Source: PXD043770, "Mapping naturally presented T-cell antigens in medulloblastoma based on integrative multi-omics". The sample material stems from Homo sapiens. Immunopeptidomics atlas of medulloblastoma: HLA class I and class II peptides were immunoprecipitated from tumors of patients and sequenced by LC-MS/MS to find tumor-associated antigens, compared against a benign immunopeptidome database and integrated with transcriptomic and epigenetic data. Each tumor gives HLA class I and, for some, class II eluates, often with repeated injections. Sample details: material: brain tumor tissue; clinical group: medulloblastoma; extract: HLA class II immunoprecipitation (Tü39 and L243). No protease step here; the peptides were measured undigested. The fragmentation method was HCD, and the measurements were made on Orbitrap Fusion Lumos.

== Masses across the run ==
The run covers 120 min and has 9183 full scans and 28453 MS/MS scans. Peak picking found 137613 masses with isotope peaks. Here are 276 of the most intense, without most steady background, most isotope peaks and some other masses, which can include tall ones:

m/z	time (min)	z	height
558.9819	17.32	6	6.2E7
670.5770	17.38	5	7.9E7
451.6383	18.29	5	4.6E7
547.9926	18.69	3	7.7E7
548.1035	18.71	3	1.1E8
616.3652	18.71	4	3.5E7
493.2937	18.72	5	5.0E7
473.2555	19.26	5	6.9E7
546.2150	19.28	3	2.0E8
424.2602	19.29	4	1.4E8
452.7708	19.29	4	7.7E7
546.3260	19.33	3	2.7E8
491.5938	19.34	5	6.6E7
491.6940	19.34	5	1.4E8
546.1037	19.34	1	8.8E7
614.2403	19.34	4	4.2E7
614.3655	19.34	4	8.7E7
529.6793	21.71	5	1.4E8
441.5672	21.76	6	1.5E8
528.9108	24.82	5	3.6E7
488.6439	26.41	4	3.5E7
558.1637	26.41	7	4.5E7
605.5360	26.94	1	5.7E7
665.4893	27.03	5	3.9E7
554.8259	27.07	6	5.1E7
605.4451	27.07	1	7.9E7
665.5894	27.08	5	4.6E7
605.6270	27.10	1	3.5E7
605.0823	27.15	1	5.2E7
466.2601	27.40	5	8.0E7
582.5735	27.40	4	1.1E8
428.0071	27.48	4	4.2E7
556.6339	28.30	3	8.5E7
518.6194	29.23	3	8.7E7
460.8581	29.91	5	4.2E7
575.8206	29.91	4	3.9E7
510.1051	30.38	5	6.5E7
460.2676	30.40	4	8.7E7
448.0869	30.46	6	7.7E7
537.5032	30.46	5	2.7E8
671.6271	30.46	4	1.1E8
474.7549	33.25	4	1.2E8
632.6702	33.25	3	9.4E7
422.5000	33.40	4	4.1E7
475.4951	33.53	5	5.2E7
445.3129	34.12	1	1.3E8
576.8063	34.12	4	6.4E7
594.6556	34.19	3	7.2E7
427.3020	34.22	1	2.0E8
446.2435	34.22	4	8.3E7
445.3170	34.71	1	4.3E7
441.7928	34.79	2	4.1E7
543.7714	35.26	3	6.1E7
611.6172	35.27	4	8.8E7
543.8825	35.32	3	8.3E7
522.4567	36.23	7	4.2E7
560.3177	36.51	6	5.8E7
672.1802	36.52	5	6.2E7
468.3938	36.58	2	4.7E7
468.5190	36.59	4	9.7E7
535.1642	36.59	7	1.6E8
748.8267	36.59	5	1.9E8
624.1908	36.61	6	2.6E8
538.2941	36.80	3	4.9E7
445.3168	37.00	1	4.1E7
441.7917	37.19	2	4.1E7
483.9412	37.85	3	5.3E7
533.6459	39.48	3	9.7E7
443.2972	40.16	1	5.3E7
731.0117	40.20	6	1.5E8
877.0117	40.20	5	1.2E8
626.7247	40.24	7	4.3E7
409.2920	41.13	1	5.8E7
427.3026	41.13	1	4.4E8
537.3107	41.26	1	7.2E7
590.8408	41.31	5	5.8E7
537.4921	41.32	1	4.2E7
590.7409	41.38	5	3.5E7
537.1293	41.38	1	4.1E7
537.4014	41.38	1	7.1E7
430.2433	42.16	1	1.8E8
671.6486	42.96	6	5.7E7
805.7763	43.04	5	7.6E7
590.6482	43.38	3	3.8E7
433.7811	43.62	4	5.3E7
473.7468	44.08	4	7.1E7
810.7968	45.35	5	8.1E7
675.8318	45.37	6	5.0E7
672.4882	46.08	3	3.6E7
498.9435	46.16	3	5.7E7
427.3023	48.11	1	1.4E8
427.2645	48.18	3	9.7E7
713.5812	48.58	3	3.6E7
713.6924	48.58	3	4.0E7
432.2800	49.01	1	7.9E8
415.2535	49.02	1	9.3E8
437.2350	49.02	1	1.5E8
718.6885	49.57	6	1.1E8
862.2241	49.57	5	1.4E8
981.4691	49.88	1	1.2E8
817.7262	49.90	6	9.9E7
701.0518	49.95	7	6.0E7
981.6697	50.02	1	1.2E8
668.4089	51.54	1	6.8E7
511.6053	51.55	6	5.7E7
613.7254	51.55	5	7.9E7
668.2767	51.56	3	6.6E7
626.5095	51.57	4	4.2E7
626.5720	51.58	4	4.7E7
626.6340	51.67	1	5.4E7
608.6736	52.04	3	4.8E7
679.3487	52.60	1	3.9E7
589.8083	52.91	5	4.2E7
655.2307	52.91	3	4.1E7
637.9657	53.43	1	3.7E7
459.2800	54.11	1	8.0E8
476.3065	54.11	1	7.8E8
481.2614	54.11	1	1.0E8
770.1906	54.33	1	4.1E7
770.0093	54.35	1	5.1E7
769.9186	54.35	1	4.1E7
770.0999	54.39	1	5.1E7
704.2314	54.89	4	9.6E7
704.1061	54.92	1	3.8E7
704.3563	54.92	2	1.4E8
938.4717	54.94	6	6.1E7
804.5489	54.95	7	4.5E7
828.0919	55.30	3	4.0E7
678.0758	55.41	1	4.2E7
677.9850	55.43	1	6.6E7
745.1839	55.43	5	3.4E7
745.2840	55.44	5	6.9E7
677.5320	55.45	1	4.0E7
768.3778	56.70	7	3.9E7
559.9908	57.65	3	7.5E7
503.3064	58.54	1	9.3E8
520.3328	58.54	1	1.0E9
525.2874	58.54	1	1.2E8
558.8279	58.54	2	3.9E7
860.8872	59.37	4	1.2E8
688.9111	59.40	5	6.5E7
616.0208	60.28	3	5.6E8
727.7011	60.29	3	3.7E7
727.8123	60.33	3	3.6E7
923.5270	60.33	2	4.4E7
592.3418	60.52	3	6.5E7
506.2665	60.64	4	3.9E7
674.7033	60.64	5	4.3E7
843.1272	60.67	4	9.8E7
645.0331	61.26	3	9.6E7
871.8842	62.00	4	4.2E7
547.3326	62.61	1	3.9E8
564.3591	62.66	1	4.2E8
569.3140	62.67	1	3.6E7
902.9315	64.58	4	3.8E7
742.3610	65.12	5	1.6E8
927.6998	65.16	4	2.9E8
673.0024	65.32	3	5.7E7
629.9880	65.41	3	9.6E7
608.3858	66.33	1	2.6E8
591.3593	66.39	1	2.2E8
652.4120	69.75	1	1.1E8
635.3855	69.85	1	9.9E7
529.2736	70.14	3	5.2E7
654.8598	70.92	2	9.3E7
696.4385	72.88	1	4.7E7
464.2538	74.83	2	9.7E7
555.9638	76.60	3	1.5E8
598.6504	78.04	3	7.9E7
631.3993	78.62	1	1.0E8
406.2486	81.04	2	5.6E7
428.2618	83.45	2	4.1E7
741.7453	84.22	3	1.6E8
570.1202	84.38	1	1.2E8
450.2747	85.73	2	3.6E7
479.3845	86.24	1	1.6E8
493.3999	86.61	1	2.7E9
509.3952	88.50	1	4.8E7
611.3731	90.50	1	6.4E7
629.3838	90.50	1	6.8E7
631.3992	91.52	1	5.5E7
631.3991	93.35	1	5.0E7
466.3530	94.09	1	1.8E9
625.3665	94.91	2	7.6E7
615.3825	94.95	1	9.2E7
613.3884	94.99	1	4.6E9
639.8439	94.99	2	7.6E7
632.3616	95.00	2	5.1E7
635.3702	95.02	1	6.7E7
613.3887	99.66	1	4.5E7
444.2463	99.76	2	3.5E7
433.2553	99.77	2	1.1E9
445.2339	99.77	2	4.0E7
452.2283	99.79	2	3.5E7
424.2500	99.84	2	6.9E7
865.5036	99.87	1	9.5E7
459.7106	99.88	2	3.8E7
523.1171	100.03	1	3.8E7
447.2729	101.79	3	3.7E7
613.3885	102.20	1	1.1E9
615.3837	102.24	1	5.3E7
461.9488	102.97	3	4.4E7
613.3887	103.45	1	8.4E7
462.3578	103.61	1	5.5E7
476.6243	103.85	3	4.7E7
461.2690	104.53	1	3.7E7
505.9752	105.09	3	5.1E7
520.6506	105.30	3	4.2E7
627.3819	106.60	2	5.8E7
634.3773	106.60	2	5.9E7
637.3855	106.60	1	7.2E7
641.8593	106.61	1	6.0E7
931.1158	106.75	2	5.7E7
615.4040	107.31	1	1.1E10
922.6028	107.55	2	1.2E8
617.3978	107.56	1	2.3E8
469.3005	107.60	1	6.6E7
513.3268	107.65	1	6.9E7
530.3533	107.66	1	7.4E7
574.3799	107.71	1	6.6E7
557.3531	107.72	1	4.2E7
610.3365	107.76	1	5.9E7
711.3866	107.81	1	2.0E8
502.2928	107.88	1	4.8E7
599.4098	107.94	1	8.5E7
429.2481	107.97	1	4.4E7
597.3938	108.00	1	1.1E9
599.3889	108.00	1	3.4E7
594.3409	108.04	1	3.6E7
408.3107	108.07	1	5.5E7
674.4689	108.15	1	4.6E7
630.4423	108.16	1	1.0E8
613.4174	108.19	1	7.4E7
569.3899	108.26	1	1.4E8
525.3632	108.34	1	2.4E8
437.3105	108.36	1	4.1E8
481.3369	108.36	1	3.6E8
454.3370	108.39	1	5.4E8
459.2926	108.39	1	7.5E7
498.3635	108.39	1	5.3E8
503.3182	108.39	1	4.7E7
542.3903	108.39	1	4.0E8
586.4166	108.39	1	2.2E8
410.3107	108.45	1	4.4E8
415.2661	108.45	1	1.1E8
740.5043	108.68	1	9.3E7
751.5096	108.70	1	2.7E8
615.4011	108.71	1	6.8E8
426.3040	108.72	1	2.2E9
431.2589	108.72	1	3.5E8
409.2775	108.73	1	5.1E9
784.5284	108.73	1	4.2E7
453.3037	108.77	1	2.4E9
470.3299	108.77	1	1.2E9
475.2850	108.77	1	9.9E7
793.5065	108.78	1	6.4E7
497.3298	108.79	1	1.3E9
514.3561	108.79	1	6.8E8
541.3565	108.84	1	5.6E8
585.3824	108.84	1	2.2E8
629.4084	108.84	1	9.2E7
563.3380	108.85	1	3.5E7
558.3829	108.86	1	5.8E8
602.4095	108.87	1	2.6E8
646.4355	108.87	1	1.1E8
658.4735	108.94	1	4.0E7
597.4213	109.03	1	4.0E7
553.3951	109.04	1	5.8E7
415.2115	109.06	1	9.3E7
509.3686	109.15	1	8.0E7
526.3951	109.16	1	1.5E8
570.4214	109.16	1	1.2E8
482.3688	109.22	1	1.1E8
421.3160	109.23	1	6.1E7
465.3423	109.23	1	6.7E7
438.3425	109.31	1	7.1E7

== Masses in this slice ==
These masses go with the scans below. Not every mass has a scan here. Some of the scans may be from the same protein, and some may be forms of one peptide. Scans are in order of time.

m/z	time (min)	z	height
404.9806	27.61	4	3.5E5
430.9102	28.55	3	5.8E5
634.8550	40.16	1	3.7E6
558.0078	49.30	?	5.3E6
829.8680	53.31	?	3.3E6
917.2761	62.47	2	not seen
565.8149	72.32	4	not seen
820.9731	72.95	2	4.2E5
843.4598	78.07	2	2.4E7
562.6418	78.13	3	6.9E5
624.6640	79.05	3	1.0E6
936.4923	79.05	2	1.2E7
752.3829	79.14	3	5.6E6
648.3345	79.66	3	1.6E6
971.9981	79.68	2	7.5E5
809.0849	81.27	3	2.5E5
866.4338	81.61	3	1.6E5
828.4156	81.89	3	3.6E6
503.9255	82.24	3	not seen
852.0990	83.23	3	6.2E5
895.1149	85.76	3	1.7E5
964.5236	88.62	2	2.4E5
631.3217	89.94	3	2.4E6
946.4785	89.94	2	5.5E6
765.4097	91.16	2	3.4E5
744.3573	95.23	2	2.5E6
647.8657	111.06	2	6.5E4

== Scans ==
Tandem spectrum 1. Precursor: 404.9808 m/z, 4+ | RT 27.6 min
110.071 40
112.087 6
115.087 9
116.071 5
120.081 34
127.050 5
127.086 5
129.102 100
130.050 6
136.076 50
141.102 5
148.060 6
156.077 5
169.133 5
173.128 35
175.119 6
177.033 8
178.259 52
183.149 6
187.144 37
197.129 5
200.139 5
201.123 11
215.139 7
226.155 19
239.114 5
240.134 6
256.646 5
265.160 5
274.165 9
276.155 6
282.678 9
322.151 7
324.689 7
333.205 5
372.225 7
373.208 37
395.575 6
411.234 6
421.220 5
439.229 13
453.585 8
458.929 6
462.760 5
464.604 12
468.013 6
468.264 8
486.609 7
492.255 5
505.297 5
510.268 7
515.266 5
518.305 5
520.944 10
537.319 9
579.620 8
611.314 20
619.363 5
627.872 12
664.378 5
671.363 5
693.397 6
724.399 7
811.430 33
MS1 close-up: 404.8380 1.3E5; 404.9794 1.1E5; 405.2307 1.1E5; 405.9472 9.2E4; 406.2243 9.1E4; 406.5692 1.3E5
Fragment ions: y1 +E = 148.060, y2 +K = 276.155, y3 +P = 373.208, y4 +H = 510.268, y5 +T = 611.314, y6 +I = 724.399, y7 +S = 811.430, y8^2+ +I = 462.760, b2^2+ +KK = 129.102, b6 = 693.397, y1-18 = 130.050, y4-18 = 492.255, internal IS-28 = 173.128, internal TI-28 = 187.144, internal TI-18 = 197.129, internal KA = 200.139, internal IS = 201.123, internal TI = 215.139, internal PK = 226.155, internal TH = 239.114, internal SITH = 439.229, immonium H = 110.071, immonium Y = 136.076
Top candidate: KKATYTISITHPKE (0.99)

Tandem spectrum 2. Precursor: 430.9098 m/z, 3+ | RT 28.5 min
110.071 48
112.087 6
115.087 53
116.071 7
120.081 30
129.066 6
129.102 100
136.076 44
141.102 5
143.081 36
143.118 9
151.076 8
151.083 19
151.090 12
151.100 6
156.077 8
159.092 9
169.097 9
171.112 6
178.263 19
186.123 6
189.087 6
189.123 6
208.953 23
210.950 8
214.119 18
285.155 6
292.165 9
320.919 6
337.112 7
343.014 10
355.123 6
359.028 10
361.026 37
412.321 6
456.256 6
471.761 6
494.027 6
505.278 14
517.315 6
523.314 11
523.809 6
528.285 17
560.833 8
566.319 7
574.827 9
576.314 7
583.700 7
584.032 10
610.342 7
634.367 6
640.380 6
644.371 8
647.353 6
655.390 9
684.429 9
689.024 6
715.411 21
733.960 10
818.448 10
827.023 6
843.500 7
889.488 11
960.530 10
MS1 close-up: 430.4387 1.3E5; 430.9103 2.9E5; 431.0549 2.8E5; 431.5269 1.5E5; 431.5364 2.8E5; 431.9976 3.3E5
Fragment ions: y2 +LG = 189.123, y8 = 644.371, y9 +A = 715.411, y10 +K = 843.500, y13^2+ +AAY = 574.827, y14^2+ +A = 610.342, b2 +AA = 143.081, b3 +A = 214.119, b4 +A = 285.155, b6 +YK = 576.314, b7 +A = 647.353, y2-18 = 171.112, y13-17^2+ = 566.319, a2 = 115.087, a3 = 186.123, immonium Y = 136.076
Top candidate: AAAAYKAAKAGAGLG (0.99)

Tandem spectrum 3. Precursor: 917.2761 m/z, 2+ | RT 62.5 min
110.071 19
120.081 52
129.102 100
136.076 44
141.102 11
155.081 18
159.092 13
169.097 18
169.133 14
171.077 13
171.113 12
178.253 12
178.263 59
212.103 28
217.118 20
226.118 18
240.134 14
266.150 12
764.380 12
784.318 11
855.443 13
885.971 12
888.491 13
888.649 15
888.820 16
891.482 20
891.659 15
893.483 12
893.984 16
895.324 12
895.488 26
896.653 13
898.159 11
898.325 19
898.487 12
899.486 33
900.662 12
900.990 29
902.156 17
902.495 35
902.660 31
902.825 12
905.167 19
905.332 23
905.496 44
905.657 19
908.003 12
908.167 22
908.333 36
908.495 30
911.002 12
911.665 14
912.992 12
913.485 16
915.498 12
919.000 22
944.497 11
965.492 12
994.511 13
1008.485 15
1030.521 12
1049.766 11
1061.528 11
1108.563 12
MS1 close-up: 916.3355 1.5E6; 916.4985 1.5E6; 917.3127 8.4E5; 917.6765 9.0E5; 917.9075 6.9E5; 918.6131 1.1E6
Fragment ions: -
Top candidate: unknown

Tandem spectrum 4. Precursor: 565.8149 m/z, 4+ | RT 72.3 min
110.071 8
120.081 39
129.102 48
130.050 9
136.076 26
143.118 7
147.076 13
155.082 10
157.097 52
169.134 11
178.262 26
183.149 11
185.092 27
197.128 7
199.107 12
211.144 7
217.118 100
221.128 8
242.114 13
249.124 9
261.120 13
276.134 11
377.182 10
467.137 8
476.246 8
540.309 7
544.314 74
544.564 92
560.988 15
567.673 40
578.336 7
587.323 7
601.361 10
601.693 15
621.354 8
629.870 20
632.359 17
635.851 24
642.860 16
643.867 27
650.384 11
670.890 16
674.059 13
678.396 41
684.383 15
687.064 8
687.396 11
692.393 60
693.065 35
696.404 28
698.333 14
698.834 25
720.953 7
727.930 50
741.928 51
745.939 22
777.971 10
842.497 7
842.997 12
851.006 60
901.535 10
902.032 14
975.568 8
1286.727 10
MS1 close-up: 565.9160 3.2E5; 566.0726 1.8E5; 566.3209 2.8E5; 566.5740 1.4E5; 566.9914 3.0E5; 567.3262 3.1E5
Fragment ions: -
Top candidate: none found

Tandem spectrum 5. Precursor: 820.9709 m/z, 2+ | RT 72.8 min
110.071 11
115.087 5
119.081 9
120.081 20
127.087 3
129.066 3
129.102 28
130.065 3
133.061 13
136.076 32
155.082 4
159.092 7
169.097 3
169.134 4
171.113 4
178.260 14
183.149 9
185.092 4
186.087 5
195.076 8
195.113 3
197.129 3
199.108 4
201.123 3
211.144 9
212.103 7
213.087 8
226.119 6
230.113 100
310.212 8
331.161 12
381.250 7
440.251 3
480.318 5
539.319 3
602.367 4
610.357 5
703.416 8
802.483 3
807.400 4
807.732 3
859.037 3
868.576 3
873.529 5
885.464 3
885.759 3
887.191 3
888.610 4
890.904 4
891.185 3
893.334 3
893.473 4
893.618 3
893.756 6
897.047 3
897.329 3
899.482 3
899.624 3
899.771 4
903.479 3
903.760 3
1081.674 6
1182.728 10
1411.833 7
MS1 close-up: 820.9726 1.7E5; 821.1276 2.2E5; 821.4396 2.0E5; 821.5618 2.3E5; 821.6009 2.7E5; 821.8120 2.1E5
Fragment ions: y1 +N = 133.061, y3 +TP = 331.161, b2 +TQ = 230.113, b4 +PL = 440.251, b5 +V = 539.319, b6 +A = 610.357, b13 = 1411.833, b2-18 = 212.103, b2-17 = 213.087, internal PLV = 310.212, internal PLVA = 381.250, internal PLVAV = 480.318, immonium F = 120.081
Top candidate: TQPLVAVKFLNVTPN (0.99)

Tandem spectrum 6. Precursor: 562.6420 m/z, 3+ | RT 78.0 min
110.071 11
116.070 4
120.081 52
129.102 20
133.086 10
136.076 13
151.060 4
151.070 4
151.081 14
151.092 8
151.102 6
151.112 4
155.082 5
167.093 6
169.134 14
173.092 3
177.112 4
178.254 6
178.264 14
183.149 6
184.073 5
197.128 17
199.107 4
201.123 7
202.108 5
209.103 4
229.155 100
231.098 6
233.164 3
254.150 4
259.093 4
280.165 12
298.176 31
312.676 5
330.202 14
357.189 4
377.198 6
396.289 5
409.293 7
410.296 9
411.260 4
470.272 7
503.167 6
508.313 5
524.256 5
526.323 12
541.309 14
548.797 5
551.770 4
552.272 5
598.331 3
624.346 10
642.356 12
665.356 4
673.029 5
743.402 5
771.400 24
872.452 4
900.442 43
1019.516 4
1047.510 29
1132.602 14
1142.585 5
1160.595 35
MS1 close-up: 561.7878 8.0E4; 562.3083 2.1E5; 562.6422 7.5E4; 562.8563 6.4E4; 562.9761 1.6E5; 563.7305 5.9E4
Fragment ions: y2 +PI = 229.155, y3 +T = 330.202, y5 +PV = 526.323, b3 +RAE = 357.189, b4 +L = 470.272, b5 +A = 541.309, b6 +T = 642.356, b7 +E = 771.400, b8 +E = 900.442, b9 +F = 1047.510, b9^2+ = 524.256, b10 +L = 1160.595, y4-18 = 411.260, y5-18 = 508.313, b6-18 = 624.346, b6-18^2+ = 312.676, b7-18^2+ = 377.198, b10-18 = 1142.585, a7 = 743.402, a8 = 872.452, a9 = 1019.516, a10 = 1132.602, internal AT-18 = 155.082, internal PV-28 = 169.134, internal AT = 173.092, internal PV = 197.128, internal TP = 199.107, internal VT = 201.123, internal TE = 231.098, internal EE = 259.093, internal PVT-18 = 280.165, internal PVT = 298.176, immonium F = 120.081
Top candidate: RAELATEEFLPVTPI (0.99)

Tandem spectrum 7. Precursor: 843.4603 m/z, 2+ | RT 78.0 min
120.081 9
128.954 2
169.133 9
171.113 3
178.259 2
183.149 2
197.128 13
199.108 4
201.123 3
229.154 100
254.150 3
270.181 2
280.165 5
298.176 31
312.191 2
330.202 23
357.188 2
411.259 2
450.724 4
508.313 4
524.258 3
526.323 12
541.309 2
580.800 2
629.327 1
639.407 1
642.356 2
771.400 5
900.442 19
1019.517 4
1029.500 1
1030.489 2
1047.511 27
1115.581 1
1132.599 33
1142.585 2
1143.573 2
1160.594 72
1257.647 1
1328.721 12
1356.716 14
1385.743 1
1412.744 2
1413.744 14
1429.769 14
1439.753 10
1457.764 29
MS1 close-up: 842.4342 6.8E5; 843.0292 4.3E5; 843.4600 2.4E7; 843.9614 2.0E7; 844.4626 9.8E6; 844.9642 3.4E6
The same neutral mass as scan 6, in a different charge state and at about the same time. Shared peaks include scan 6's b7, b8, b9, b9^2+, b10, y2, y3 and y5.
Fragment ions: y2 +PI = 229.154, y3 +T = 330.202, y5 +PV = 526.323, y6 +L = 639.407, b3 +RAE = 357.188, b5 +LA = 541.309, b6 +T = 642.356, b7 +E = 771.400, b8 +E = 900.442, b8^2+ = 450.724, b9 +F = 1047.511, b9^2+ = 524.258, b10 +L = 1160.594, b10^2+ = 580.800, b11 +P = 1257.647, b11^2+ = 629.327, b12 +V = 1356.716, b13 +T = 1457.764, y3-18 = 312.191, y4-18 = 411.259, y5-18 = 508.313, b9-18 = 1029.500, b9-17 = 1030.489, b10-18 = 1142.585, b10-17 = 1143.573, b13-18 = 1439.753, a9 = 1019.517, a10 = 1132.599, a12 = 1328.721, a13 = 1429.769, internal PV-28 = 169.133, internal TP-28 = 171.113, internal PV = 197.128, internal TP = 199.108, internal VT = 201.123, internal PVT-18 = 280.165, internal PVT = 298.176, immonium F = 120.081
Top candidate: RAELATEEFLPVTPI (0.99)

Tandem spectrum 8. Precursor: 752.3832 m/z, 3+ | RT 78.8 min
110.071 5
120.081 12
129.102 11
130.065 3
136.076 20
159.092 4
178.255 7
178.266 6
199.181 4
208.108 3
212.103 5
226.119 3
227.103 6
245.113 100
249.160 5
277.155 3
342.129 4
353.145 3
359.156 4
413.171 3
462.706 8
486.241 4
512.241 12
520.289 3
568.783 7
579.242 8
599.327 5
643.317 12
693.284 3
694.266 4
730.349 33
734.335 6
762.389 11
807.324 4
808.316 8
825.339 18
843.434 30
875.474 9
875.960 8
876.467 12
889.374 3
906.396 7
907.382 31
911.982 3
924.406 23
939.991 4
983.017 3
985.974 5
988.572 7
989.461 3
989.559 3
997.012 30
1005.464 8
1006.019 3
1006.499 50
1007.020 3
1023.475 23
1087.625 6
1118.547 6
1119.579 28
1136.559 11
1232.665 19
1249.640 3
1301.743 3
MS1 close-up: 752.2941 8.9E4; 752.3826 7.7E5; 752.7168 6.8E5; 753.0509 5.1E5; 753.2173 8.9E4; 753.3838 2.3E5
Fragment ions: y2 +PE = 245.113, y3 +N = 359.156, y6 +RAG = 643.317, y7 +S = 730.349, y8 +L = 843.434, y9 +Y = 1006.499, y10 +I = 1119.579, y11 +I = 1232.665, b2 +QP = 226.119, b8 = 825.339, b9 +V = 924.406, b10 +V = 1023.475, b11 +I = 1136.559, b12 +I = 1249.640, b19^2+ = 1006.019, y2-18 = 227.103, y3-17 = 342.129, y9-17 = 989.461, b2-18 = 208.108, b4-17 = 353.145, b6-17 = 579.242, b7-18 = 693.284, b7-17 = 694.266, b8-18 = 807.324, b8-17 = 808.316, b9-18 = 906.396, b9-17 = 907.382, b10-18 = 1005.464, b11-18 = 1118.547, b16-18^2+ = 875.960, b18-18^2+ = 939.991, b19-18^2+ = 997.012, internal NP = 212.103, internal IY-28 = 249.160, internal IY = 277.155, internal YLSR = 520.289, immonium Y = 136.076, b16-18^2+ isotope = 876.467
Top candidate: QPSGPEDNVVIIYLSRAGNPE (0.99)

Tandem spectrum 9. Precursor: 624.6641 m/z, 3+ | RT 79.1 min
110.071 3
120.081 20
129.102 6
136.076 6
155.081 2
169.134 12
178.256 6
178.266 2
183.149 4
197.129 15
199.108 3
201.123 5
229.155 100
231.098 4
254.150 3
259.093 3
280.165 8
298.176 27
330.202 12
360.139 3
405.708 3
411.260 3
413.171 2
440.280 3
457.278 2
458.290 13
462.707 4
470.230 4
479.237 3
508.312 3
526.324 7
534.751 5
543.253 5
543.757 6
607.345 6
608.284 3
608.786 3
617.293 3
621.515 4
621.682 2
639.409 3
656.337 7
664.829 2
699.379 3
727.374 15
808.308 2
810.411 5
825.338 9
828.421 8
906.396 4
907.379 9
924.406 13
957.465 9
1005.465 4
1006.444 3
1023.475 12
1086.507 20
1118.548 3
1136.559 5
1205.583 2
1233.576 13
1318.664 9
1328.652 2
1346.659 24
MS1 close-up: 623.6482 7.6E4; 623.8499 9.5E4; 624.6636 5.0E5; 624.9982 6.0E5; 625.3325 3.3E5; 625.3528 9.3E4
Relative to scan 7, the neutral mass is about 186.06 Da heavier. Recurring here: scan 7's y2, y3, y5 and y6. Shifted by that mass: that scan's b3 to 543.253 (b5 here), b5 to 727.374 (b7 here), b6 to 828.421 (b8 here), b7 to 957.465 (b9 here), b8 to 1086.507 (b10 here).
Fragment ions: y2 +PI = 229.155, y3 +T = 330.202, y5 +PV = 526.324, y6 +L = 639.409, b5 = 543.253, b6 +L = 656.337, b7 +A = 727.374, b8 +T = 828.421, b9 +E = 957.465, b9^2+ = 479.237, b10 +E = 1086.507, b10^2+ = 543.757, b11 +F = 1233.576, b11^2+ = 617.293, b12 +L = 1346.659, y4-18 = 411.260, y5-18 = 508.312, b8-18 = 810.411, b8-18^2+ = 405.708, b9-18^2+ = 470.230, b10-18^2+ = 534.751, b11-18^2+ = 608.284, b12-18 = 1328.652, b12-18^2+ = 664.829, a7 = 699.379, a11 = 1205.583, a12 = 1318.664, internal PV-28 = 169.134, internal PV = 197.129, internal TP = 199.108, internal VT = 201.123, internal TE = 231.098, internal EE = 259.093, internal PVT-18 = 280.165, internal PVT = 298.176, internal TEE = 360.139, internal FLPV = 457.278, immonium F = 120.081, b11-18^2+ isotope = 608.786
Top candidate: GERAELATEEFLPVTPI (0.99)

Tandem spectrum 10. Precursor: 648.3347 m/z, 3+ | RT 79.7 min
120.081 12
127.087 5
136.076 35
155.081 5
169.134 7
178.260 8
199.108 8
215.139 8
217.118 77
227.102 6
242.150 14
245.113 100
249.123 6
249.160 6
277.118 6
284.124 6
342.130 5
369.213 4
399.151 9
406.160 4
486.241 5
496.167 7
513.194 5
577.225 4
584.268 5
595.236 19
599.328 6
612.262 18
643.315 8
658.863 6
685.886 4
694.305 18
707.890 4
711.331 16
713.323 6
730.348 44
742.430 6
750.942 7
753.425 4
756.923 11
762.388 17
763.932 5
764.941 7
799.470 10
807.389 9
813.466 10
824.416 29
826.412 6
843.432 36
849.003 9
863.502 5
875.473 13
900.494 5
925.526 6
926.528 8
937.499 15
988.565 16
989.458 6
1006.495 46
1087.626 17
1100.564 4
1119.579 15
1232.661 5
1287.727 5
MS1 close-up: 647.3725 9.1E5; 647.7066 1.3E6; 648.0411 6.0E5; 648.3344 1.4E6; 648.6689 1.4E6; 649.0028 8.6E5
Relative to scan 8, this peptide measures about 312.15 Da lighter. Recurring here: that scan's y2, y6, y7, y8, y9, y10 and y11. Moved by the same mass: scan 8's b8 to 513.194 (b5 here), b9 to 612.262 (b6 here), b10 to 711.331 (b7 here), b11 to 824.416 (b8 here), b12 to 937.499 (b9 here).
Fragment ions: y2 +PE = 245.113, y6 = 643.315, y7 +S = 730.348, y8 +L = 843.432, y9 +Y = 1006.495, y10 +I = 1119.579, y11 +I = 1232.661, b2 +GP = 155.081, b3 +E = 284.124, b4 +D = 399.151, b5 +N = 513.194, b6 +V = 612.262, b7 +V = 711.331, b8 +I = 824.416, b9 +I = 937.499, b10 +Y = 1100.564, y2-18 = 227.102, y3-17 = 342.130, y7-17 = 713.323, y8-17 = 826.412, b5-17 = 496.167, b6-17 = 595.236, b7-17 = 694.305, b8-17 = 807.389, a2 = 127.087, a6 = 584.268, immonium Y = 136.076
Top candidate: GPEDNVVIIYLSRAGNPE (0.99)

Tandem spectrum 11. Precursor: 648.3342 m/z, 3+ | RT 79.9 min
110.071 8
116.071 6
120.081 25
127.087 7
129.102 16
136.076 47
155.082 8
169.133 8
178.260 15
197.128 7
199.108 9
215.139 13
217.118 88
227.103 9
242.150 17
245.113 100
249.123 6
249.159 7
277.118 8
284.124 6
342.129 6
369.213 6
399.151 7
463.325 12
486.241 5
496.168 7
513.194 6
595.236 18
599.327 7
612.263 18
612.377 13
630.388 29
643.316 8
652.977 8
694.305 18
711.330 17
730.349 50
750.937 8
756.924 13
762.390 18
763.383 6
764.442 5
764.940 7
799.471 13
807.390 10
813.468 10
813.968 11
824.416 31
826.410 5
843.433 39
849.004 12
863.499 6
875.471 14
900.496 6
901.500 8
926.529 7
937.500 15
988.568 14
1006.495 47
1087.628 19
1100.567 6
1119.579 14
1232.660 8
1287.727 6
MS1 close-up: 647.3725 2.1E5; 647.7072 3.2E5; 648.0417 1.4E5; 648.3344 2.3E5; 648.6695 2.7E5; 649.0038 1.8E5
Same precursor as scan 10 and at about the same time. The peaks in common include that scan's b10, y2, y6, y7, y8, y9, y10 and y11.
Fragment ions: y2 +PE = 245.113, y6 = 643.316, y7 +S = 730.349, y8 +L = 843.433, y9 +Y = 1006.495, y10 +I = 1119.579, y11 +I = 1232.660, b2 +GP = 155.082, b3 +E = 284.124, b4 +D = 399.151, b5 +N = 513.194, b6 +V = 612.263, b7 +V = 711.330, b8 +I = 824.416, b9 +I = 937.500, b10 +Y = 1100.567, y2-18 = 227.103, y3-17 = 342.129, y8-17 = 826.410, b5-17 = 496.168, b6-17 = 595.236, b7-17 = 694.305, b8-17 = 807.390, a2 = 127.087, immonium Y = 136.076
Top candidate: GPEDNVVIIYLSRAGNPE (0.99)

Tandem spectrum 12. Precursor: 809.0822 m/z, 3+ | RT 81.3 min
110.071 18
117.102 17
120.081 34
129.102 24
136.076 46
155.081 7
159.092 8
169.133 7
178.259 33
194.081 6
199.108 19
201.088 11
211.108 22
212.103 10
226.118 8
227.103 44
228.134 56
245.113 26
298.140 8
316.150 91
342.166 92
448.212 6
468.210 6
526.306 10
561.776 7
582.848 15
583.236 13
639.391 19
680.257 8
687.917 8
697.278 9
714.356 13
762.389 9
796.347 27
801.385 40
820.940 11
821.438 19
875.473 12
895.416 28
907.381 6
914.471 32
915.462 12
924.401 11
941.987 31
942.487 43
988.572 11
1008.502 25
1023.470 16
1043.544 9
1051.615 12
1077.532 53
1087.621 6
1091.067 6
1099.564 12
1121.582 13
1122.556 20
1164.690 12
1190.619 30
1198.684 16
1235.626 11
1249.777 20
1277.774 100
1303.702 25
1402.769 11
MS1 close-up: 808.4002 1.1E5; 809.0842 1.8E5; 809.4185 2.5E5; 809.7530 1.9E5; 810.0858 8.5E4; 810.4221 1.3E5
Fragment ions: y3 +PEA = 316.150, y7 = 714.356, y8 +S = 801.385, y9 +L = 914.471, y10 +Y = 1077.532, y11 +I = 1190.619, y12 +I = 1303.702, y13 +V = 1402.769, y21^2+ = 1099.564, b2 +VQ = 228.134, b9 = 924.401, b10 +V = 1023.470, b12 +VI = 1235.626, y2-18 = 201.088, y3-18 = 298.140, b2-17 = 211.108, b9-17 = 907.381, internal PSGPE = 468.210, internal PSGPED = 583.236, immonium Y = 136.076
Top candidate: VQPSGPEDNVVIIYLSRAGNPEA (0.90)
Further peaks fit a co-eluting peptide: GILHFIDRVLLPPE, charge 2, m/z 809.97; its peaks: y2 = 245.113, y3 = 342.166, y9 = 1051.615, b10 = 1164.690, y10 = 1198.684, b11 = 1277.774

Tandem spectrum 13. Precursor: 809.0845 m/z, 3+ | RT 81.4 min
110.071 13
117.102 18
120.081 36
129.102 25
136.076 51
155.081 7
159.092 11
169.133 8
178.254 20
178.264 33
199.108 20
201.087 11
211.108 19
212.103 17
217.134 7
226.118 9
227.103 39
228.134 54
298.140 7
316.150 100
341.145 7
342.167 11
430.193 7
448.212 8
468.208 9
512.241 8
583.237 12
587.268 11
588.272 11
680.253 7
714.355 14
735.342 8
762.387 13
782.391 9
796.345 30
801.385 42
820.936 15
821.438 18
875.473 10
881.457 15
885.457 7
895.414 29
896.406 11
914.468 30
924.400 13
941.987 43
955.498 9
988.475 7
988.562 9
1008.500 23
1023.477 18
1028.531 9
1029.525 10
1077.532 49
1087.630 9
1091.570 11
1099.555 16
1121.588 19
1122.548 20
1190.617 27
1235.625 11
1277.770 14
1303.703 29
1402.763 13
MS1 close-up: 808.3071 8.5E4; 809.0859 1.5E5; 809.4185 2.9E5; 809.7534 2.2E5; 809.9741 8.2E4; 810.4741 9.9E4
Same precursor as scan 12 and at about the same time. Recurring here: that scan's y7, y8, y9, y10, y11, y12, y13 and y21^2+.
Fragment ions: y3 +PEA = 316.150, y4 +N = 430.193, y7 +RAG = 714.355, y8 +S = 801.385, y9 +L = 914.468, y10 +Y = 1077.532, y11 +I = 1190.617, y12 +I = 1303.703, y13 +V = 1402.763, y21^2+ = 1099.555, b2 +VQ = 228.134, b9 = 924.400, b10 +V = 1023.477, b11 +V = 1122.548, b12 +I = 1235.625, y2-18 = 201.087, y3-18 = 298.140, b2-17 = 211.108, a9 = 896.406, internal GP = 155.081, internal PE-28 = 199.108, internal NP = 212.103, internal QP = 226.118, internal PE = 227.103, internal NPE = 341.145, internal PSGPE = 468.208, internal PSGPED = 583.237, immonium Y = 136.076
Top candidate: VQPSGPEDNVVIIYLSRAGNPEA (0.99)

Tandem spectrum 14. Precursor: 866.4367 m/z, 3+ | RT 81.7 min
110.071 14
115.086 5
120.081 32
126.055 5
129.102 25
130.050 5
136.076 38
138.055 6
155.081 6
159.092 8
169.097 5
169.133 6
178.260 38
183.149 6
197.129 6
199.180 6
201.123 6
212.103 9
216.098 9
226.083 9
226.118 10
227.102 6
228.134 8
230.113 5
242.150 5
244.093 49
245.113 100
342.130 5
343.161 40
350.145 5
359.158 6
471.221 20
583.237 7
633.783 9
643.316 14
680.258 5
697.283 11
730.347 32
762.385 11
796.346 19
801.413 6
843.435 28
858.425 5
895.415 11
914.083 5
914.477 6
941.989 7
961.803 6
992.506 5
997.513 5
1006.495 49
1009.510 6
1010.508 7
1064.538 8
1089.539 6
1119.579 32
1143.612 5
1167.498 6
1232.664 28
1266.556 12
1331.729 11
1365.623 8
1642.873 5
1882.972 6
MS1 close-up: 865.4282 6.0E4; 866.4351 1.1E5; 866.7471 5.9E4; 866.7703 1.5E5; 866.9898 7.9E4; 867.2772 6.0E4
Relative to scan 8, the neutral mass is about 342.16 Da heavier. Recurring here: scan 8's y2, y3, y6, y7, y8, y9, y10 and y11. Moved by the same mass: that scan's b8 to 1167.498 (b11 here), b9 to 1266.556 (b12 here), b10 to 1365.623 (b13 here).
Fragment ions: y2 +PE = 245.113, y3 +N = 359.158, y6 +RAG = 643.316, y7 +S = 730.347, y8 +L = 843.435, y9 +Y = 1006.495, y10 +I = 1119.579, y11 +I = 1232.664, y12 +V = 1331.729, b2 +NE = 244.093, b3 +V = 343.161, b4 +Q = 471.221, b11 = 1167.498, b12 +V = 1266.556, b13 +V = 1365.623, y1-18 = 130.050, y2-18 = 227.102, y3-17 = 342.130, b2-18 = 226.083, a2 = 216.098, internal GP = 155.081, internal LS = 201.123, internal NP = 212.103, internal QP = 226.118, internal VQ = 228.134, internal PSGPED = 583.237, immonium Y = 136.076
Top candidate: NEVQPSGPEDNVVIIYLSRAGNPE (0.99)

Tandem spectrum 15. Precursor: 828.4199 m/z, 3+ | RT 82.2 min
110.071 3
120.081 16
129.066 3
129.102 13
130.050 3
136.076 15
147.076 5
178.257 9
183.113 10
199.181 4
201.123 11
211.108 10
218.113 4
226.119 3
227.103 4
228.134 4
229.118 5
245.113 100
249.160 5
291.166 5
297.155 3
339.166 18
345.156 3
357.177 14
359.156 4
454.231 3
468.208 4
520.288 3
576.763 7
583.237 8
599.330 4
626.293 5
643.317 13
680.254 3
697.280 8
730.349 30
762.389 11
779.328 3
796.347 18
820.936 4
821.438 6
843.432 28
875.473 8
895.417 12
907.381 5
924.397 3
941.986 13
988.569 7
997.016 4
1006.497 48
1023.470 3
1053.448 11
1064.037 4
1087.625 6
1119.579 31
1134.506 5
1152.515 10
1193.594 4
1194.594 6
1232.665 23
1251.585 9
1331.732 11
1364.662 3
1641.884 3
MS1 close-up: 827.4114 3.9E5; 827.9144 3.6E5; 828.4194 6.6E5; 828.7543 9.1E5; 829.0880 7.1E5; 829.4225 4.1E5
Relative to scan 14, the neutral mass is about 114.05 Da lighter. Shared peaks include scan 14's y3, y6, y7, y8, y9, y10, y11 and y12. Moved by the same mass: scan 14's b4 to 357.177 (b3 here), b11 to 1053.448 (b10 here), b12 to 1152.515 (b11 here), b13 to 1251.585 (b12 here).
Fragment ions: y2 +PE = 245.113, y3 +N = 359.156, y6 +RAG = 643.317, y7 +S = 730.349, y8 +L = 843.432, y9 +Y = 1006.497, y10 +I = 1119.579, y11 +I = 1232.665, y12 +V = 1331.732, y20^2+ = 1064.037, b2 +EV = 229.118, b3 +Q = 357.177, b4 +P = 454.231, b10 = 1053.448, b11 +V = 1152.515, b12 +V = 1251.585, b13 +I = 1364.662, y1-18 = 130.050, y2-18 = 227.103, y6-17 = 626.293, y15-18^2+ = 821.438, b2-18 = 211.108, b3-18 = 339.166, b11-18 = 1134.506, a2 = 201.123, internal AG = 129.066, internal QP = 226.119, internal VQ = 228.134, internal PSGPE = 468.208, internal YLSR = 520.288, internal PSGPED = 583.237, immonium Y = 136.076
Top candidate: EVQPSGPEDNVVIIYLSRAGNPE (0.99)

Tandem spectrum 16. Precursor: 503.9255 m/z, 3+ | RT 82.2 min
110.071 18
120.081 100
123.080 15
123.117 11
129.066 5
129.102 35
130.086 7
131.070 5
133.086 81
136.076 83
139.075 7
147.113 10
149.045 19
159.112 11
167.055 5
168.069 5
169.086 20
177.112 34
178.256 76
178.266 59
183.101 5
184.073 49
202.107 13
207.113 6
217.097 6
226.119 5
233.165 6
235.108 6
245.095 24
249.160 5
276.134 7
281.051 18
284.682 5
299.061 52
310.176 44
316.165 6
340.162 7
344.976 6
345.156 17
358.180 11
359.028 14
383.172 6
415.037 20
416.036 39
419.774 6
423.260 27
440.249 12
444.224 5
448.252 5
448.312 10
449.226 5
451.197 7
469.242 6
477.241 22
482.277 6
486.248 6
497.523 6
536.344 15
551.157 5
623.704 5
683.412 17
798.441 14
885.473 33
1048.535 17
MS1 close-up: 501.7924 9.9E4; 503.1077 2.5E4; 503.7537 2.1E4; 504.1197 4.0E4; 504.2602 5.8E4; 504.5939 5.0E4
Fragment ions: y1 +K = 147.113, y2 +Y = 310.176, y3 +L = 423.260, y4 +L = 536.344, y5 +F = 683.412, y6 +D = 798.441, y7 +S = 885.473, y8 +Y = 1048.535, b2 +GA = 129.066, b3 +F = 276.134, y1-18 = 129.102, y1-17 = 130.086, b4-18 = 345.156, b5-18 = 444.224, immonium F = 120.081, immonium Y = 136.076
Top candidate: GAFSVYSDFLLYK (0.99)

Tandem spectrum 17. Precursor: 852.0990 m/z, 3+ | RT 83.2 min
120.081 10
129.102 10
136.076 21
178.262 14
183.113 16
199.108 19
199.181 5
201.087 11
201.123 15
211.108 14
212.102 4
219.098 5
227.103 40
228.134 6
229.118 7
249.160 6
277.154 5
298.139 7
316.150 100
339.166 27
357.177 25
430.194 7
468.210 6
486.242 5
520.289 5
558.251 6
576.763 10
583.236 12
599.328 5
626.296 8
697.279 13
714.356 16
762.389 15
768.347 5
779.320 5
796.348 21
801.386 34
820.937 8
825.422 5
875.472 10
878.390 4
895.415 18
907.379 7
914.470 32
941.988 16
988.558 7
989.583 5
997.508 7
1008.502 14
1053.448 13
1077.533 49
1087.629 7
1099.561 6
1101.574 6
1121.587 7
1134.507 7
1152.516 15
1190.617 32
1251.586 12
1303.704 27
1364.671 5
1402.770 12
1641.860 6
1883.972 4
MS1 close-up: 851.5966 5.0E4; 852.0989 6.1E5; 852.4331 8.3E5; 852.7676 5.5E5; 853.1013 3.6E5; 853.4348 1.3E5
Against scan 15, the neutral mass is about 71.04 Da heavier. Recurring here: that scan's b2, b3, b10, b11, b12 and b13. Shifted by that mass: scan 15's y2 to 316.150 (y3 here), y3 to 430.194 (y4 here), y6 to 714.356 (y7 here), y7 to 801.386 (y8 here), y8 to 914.470 (y9 here).
Fragment ions: y2 +EA = 219.098, y3 +P = 316.150, y4 +N = 430.194, y6 +AG = 558.251, y7 +R = 714.356, y8 +S = 801.386, y9 +L = 914.470, y10 +Y = 1077.533, y11 +I = 1190.617, y12 +I = 1303.704, y13 +V = 1402.770, y21^2+ = 1099.561, b2 +EV = 229.118, b3 +Q = 357.177, b10 = 1053.448, b11 +V = 1152.516, b12 +V = 1251.586, b13 +I = 1364.671, y2-18 = 201.087, y3-18 = 298.139, b2-18 = 211.108, b3-18 = 339.166, b11-18 = 1134.507, a2 = 201.123, internal PE-28 = 199.108, internal NP = 212.102, internal PE = 227.103, internal VQ = 228.134, internal IY-28 = 249.160, internal IY = 277.154, internal PSGPE = 468.210, internal YLSR = 520.289, internal PSGPED = 583.236, immonium Y = 136.076
Top candidate: EVQPSGPEDNVVIIYLSRAGNPEA (0.99)

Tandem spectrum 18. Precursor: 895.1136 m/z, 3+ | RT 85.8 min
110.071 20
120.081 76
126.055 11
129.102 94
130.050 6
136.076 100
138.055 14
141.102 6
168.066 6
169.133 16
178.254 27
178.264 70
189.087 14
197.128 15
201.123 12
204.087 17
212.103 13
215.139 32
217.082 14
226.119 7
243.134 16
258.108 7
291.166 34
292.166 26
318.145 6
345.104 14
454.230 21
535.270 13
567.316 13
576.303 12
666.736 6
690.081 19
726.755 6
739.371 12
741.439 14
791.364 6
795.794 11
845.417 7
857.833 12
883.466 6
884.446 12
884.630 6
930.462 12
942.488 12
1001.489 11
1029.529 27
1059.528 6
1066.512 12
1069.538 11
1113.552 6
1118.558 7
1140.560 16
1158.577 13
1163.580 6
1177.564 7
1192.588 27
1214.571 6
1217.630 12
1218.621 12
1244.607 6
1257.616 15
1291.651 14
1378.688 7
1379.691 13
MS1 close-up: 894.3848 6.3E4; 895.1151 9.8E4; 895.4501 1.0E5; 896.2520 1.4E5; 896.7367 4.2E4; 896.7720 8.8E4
Fragment ions: y3 +KSG = 291.166, y4 +Y = 454.230, y5 +L = 567.316, y8 +DFL = 942.488, y9 +S = 1029.529, y10 +Y = 1192.588, y11 +V = 1291.651, y12 +S = 1378.688, b2 +EI = 243.134, b11 = 1158.577, y20-18^2+ = 1066.512, b8-18 = 883.466, b8-17 = 884.446, b10-18 = 1069.538, b10-18^2+ = 535.270, b11-18 = 1140.560, a2 = 215.139, internal PV-28 = 169.133, internal PV = 197.128, internal EGA = 258.108, internal YK = 292.166, immonium F = 120.081, immonium Y = 136.076
Top candidate: EIYKNGPVEGAFSVYSDFLLYKSG (0.90)

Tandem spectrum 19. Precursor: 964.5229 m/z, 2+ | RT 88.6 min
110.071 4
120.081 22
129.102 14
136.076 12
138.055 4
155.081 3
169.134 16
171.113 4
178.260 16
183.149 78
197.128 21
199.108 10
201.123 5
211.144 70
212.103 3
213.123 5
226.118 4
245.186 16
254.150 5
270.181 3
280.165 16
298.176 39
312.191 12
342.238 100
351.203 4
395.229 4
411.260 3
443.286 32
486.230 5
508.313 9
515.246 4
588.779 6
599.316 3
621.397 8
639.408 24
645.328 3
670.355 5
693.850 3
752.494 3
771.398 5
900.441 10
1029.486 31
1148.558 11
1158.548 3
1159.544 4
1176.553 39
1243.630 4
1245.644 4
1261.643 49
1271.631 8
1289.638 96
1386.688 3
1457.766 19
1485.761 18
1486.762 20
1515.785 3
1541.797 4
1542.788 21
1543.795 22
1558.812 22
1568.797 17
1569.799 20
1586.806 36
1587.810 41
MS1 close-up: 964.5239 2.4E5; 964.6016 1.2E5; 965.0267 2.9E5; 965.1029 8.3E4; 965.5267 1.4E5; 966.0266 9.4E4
Compared with scan 7, this peptide measures about 242.13 Da heavier. Shifted by that mass, divided by the ion's charge: that scan's b3 to 599.316 (b5 here), b9 to 1289.638 (b11 here), b9^2+ to 645.328 (b11^2+ here).
Fragment ions: y2 +IL = 245.186, y3 +P = 342.238, y4 +T = 443.286, y6 +PV = 639.408, y7 +L = 752.494, b4 = 486.230, b5 +L = 599.316, b6 +A = 670.355, b7 +T = 771.398, b8 +E = 900.441, b9 +E = 1029.486, b9^2+ = 515.246, b10 +F = 1176.553, b10^2+ = 588.779, b11 +L = 1289.638, b11^2+ = 645.328, b12 +P = 1386.688, b12^2+ = 693.850, b13 +V = 1485.761, b14 +T = 1586.806, y6-18 = 621.397, b10-18 = 1158.548, b11-18 = 1271.631, b14-18 = 1568.797, a10 = 1148.558, a11 = 1261.643, a13 = 1457.766, a14 = 1558.812, internal PV-28 = 169.134, internal TP-28 = 171.113, internal LP-28 = 183.149, internal PV = 197.128, internal TP = 199.108, internal VT = 201.123, internal LP = 211.144, internal PVT-18 = 280.165, internal PVT = 298.176, internal TPI = 312.191, internal PVTP = 395.229, internal LPVT = 411.260, internal PVTPI = 508.313, immonium F = 120.081, b10-18 isotope = 1159.544, b13 isotope = 1486.762, b14-18 isotope = 1569.799, b14 isotope = 1587.810
Top candidate: ERAELATEEFLPVTPIL (0.99)

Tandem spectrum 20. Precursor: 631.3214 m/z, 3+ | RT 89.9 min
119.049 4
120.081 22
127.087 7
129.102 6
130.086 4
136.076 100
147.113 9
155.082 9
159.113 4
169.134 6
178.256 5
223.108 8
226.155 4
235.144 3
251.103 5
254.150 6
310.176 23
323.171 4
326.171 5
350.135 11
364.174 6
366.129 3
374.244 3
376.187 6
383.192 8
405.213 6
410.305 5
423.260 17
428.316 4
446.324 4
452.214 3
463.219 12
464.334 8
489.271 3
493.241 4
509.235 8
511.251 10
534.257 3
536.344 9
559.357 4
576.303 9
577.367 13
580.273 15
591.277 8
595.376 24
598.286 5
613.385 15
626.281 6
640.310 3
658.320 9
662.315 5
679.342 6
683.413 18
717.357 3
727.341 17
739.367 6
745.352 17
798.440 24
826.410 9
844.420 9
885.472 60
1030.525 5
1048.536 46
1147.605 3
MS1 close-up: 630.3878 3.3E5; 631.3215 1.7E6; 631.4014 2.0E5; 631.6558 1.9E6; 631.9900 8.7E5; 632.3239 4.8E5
Against scan 16, this peptide measures about 382.19 Da heavier. Recurring here: that scan's y1, y2, y3, y4, y5, y6, y7 and y8. Shifted by that mass: scan 16's b2 to 511.251 (b6 here), b3 to 658.320 (b7 here).
Fragment ions: y1 +K = 147.113, y2 +Y = 310.176, y3 +L = 423.260, y4 +L = 536.344, y5 +F = 683.413, y6 +D = 798.440, y7 +S = 885.472, y8 +Y = 1048.536, y9 +V = 1147.605, b2 +GP = 155.082, b3 +V = 254.150, b4 +E = 383.192, b6 +GA = 511.251, b7 +F = 658.320, b8 +S = 745.352, b9 +V = 844.420, y1-18 = 129.102, y1-17 = 130.086, y8-18 = 1030.525, b6-18 = 493.241, b7-18 = 640.310, b8-18 = 727.341, b9-18 = 826.410, a2 = 127.087, a3 = 226.155, a8 = 717.357, internal YS-28 = 223.108, internal YS = 251.103, internal PVE = 326.171, internal SDF = 350.135, internal YSD = 366.129, internal FLL = 374.244, internal DFL = 376.187, internal AFSV = 405.213, internal SDFL = 463.219, internal DFLL = 489.271, immonium F = 120.081, immonium Y = 136.076
Top candidate: GPVEGAFSVYSDFLLYK (0.99)

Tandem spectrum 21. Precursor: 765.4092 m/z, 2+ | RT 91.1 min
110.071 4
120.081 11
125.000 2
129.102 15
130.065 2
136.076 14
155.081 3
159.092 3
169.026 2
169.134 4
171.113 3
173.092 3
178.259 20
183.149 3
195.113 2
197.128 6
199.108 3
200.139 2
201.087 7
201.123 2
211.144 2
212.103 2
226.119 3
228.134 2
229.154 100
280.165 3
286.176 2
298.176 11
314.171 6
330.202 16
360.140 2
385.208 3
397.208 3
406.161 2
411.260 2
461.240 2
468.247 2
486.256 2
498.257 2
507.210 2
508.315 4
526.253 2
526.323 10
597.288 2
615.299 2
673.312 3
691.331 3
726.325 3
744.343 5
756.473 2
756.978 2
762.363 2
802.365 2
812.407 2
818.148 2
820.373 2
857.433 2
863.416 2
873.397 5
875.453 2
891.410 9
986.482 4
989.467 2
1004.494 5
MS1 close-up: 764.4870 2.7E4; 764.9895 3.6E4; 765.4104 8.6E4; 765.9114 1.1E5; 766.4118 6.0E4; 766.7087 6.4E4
Compared with scan 6, the neutral mass is about 156.10 Da lighter. The peaks in common include that scan's y2, y3 and y5. Shifted by that mass: scan 6's b3 to 201.087 (b2 here), b4 to 314.171 (b3 here), b5 to 385.208 (b4 here), b6 to 486.256 (b5 here), b7 to 615.299 (b6 here).
Fragment ions: y2 +PI = 229.154, y3 +T = 330.202, y5 +PV = 526.323, b2 +AE = 201.087, b3 +L = 314.171, b4 +A = 385.208, b5 +T = 486.256, b6 +E = 615.299, b7 +E = 744.343, b8 +F = 891.410, b9 +L = 1004.494, y2-18 = 211.144, y4-18 = 411.260, y5-18 = 508.315, b5-18 = 468.247, b6-18 = 597.288, b7-18 = 726.325, b8-18 = 873.397, b9-18 = 986.482, a2 = 173.092, a3 = 286.176, a8 = 863.416, internal PV-28 = 169.134, internal TP-28 = 171.113, internal PV = 197.128, internal TP = 199.108, internal VT = 201.123, internal PVT-18 = 280.165, internal PVT = 298.176, internal TEE = 360.140, internal EEF = 406.161, internal TEEF = 507.210, immonium F = 120.081
Top candidate: AELATEEFLPVTPI (0.99)

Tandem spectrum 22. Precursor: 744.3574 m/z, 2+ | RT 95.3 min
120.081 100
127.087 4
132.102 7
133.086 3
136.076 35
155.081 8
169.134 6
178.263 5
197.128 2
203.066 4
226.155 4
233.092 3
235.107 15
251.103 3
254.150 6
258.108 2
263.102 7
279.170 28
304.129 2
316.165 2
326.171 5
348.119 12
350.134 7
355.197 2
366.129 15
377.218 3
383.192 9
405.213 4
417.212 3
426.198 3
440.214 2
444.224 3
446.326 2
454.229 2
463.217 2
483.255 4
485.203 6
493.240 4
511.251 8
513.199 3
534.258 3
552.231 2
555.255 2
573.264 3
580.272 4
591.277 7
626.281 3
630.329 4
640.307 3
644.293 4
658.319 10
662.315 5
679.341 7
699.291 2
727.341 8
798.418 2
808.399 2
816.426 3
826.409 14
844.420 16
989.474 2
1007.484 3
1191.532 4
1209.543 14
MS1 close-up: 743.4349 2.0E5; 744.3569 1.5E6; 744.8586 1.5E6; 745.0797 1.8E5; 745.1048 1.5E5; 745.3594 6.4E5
Relative to scan 20, this peptide measures about 404.24 Da lighter. The peaks in common include that scan's b2, b3, b4, b6, b7 and b9. Moved by the same mass: that scan's y4 to 132.102 (y1 here), y5 to 279.170 (y2 here), y8 to 644.293 (y5 here).
Fragment ions: y1 +L = 132.102, y2 +F = 279.170, y5 +YSD = 644.293, b2 +GP = 155.081, b3 +V = 254.150, b4 +E = 383.192, b5 +G = 440.214, b6 +A = 511.251, b7 +F = 658.319, b9 +SV = 844.420, b10 +Y = 1007.484, b12 +SD = 1209.543, y4-18 = 463.217, y5-18 = 626.281, b6-18 = 493.240, b7-18 = 640.307, b8-18 = 727.341, b9-18 = 826.409, b10-18 = 989.474, b12-18 = 1191.532, a2 = 127.087, a3 = 226.155, a4 = 355.197, a6 = 483.255, a7 = 630.329, a9 = 816.426, internal PV-28 = 169.134, internal PV = 197.128, internal SD = 203.066, internal YS-18 = 233.092, internal FS = 235.107, internal YS = 251.103, internal EGA = 258.108, internal DF = 263.102, internal PVE = 326.171, internal YSD-18 = 348.119, internal SDF = 350.134, internal YSD = 366.129, internal AFSV = 405.213, internal PVEGA = 454.229, internal YSDF = 513.199, immonium F = 120.081, immonium Y = 136.076
Top candidate: GPVEGAFSVYSDFL (0.99)

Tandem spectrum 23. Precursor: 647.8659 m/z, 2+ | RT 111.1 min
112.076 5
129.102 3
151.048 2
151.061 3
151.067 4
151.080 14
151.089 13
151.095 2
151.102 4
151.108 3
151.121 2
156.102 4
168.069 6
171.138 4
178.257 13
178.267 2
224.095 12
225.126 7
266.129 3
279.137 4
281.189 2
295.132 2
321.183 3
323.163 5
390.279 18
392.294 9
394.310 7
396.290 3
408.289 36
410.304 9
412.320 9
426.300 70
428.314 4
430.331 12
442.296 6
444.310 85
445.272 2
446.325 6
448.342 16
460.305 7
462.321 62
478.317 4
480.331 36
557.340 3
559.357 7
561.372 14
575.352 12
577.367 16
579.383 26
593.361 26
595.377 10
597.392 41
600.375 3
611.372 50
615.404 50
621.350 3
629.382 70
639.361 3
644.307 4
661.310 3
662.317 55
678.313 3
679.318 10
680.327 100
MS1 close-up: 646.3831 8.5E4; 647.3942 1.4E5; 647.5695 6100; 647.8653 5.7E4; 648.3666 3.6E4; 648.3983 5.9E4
Fragment ions: -
Top candidate: not identified

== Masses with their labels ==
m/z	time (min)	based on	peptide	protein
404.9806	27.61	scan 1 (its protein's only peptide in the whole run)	KKATYTISITHPKE	ENPEP (rests on one peptide)
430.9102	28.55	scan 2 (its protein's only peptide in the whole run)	AAAAYKAAKAGAGLG	ELN (rests on one peptide)
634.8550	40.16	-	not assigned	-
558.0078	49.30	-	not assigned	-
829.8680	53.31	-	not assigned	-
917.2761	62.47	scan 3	not assigned	-
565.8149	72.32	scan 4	not assigned	-
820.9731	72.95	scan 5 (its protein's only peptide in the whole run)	TQPLVAVKFLNVTPN	ATP1B2 (rests on one peptide)
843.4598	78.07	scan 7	RAELATEEFLPVTPI	PSMD2
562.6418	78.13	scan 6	RAELATEEFLPVTPI	PSMD2
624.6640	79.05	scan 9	GERAELATEEFLPVTPI	PSMD2
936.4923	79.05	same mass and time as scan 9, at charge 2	GERAELATEEFLPVTPI	PSMD2
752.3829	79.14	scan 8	QPSGPEDNVVIIYLSRAGNPE	ISLR
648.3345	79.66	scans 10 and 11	GPEDNVVIIYLSRAGNPE	ISLR
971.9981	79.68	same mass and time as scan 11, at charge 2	GPEDNVVIIYLSRAGNPE	ISLR
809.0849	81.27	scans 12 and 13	VQPSGPEDNVVIIYLSRAGNPEA	ISLR
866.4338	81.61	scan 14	NEVQPSGPEDNVVIIYLSRAGNPE	ISLR
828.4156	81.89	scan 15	EVQPSGPEDNVVIIYLSRAGNPE	ISLR
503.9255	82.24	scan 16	GAFSVYSDFLLYK	CTSB
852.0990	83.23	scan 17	EVQPSGPEDNVVIIYLSRAGNPEA	ISLR
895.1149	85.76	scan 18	EIYKNGPVEGAFSVYSDFLLYKSG	CTSB
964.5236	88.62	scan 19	ERAELATEEFLPVTPIL	PSMD2
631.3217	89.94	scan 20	GPVEGAFSVYSDFLLYK	CTSB
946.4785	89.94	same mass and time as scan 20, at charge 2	GPVEGAFSVYSDFLLYK	CTSB
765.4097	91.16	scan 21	AELATEEFLPVTPI	PSMD2
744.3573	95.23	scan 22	GPVEGAFSVYSDFL	CTSB
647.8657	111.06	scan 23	not assigned	-

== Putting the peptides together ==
- Scans 6, 7, 9, 19 and 21: 4 peptides of 26S proteasome non-ATPase regulatory subunit 2 (PSMD2, Q13200). These scans cover residues 877-894 of its 908 residues.
- Scans 8, 10, 11, 12, 13, 14, 15 and 17: 6 peptides of Immunoglobulin superfamily containing leucine-rich repeat protein (ISLR, O14498). These scans cover residues 374-398 of its 428 residues.
- Scans 16, 18, 20 and 22: 4 peptides of Cathepsin B (CTSB, P07858). These scans cover residues 242-265 of its 339 residues.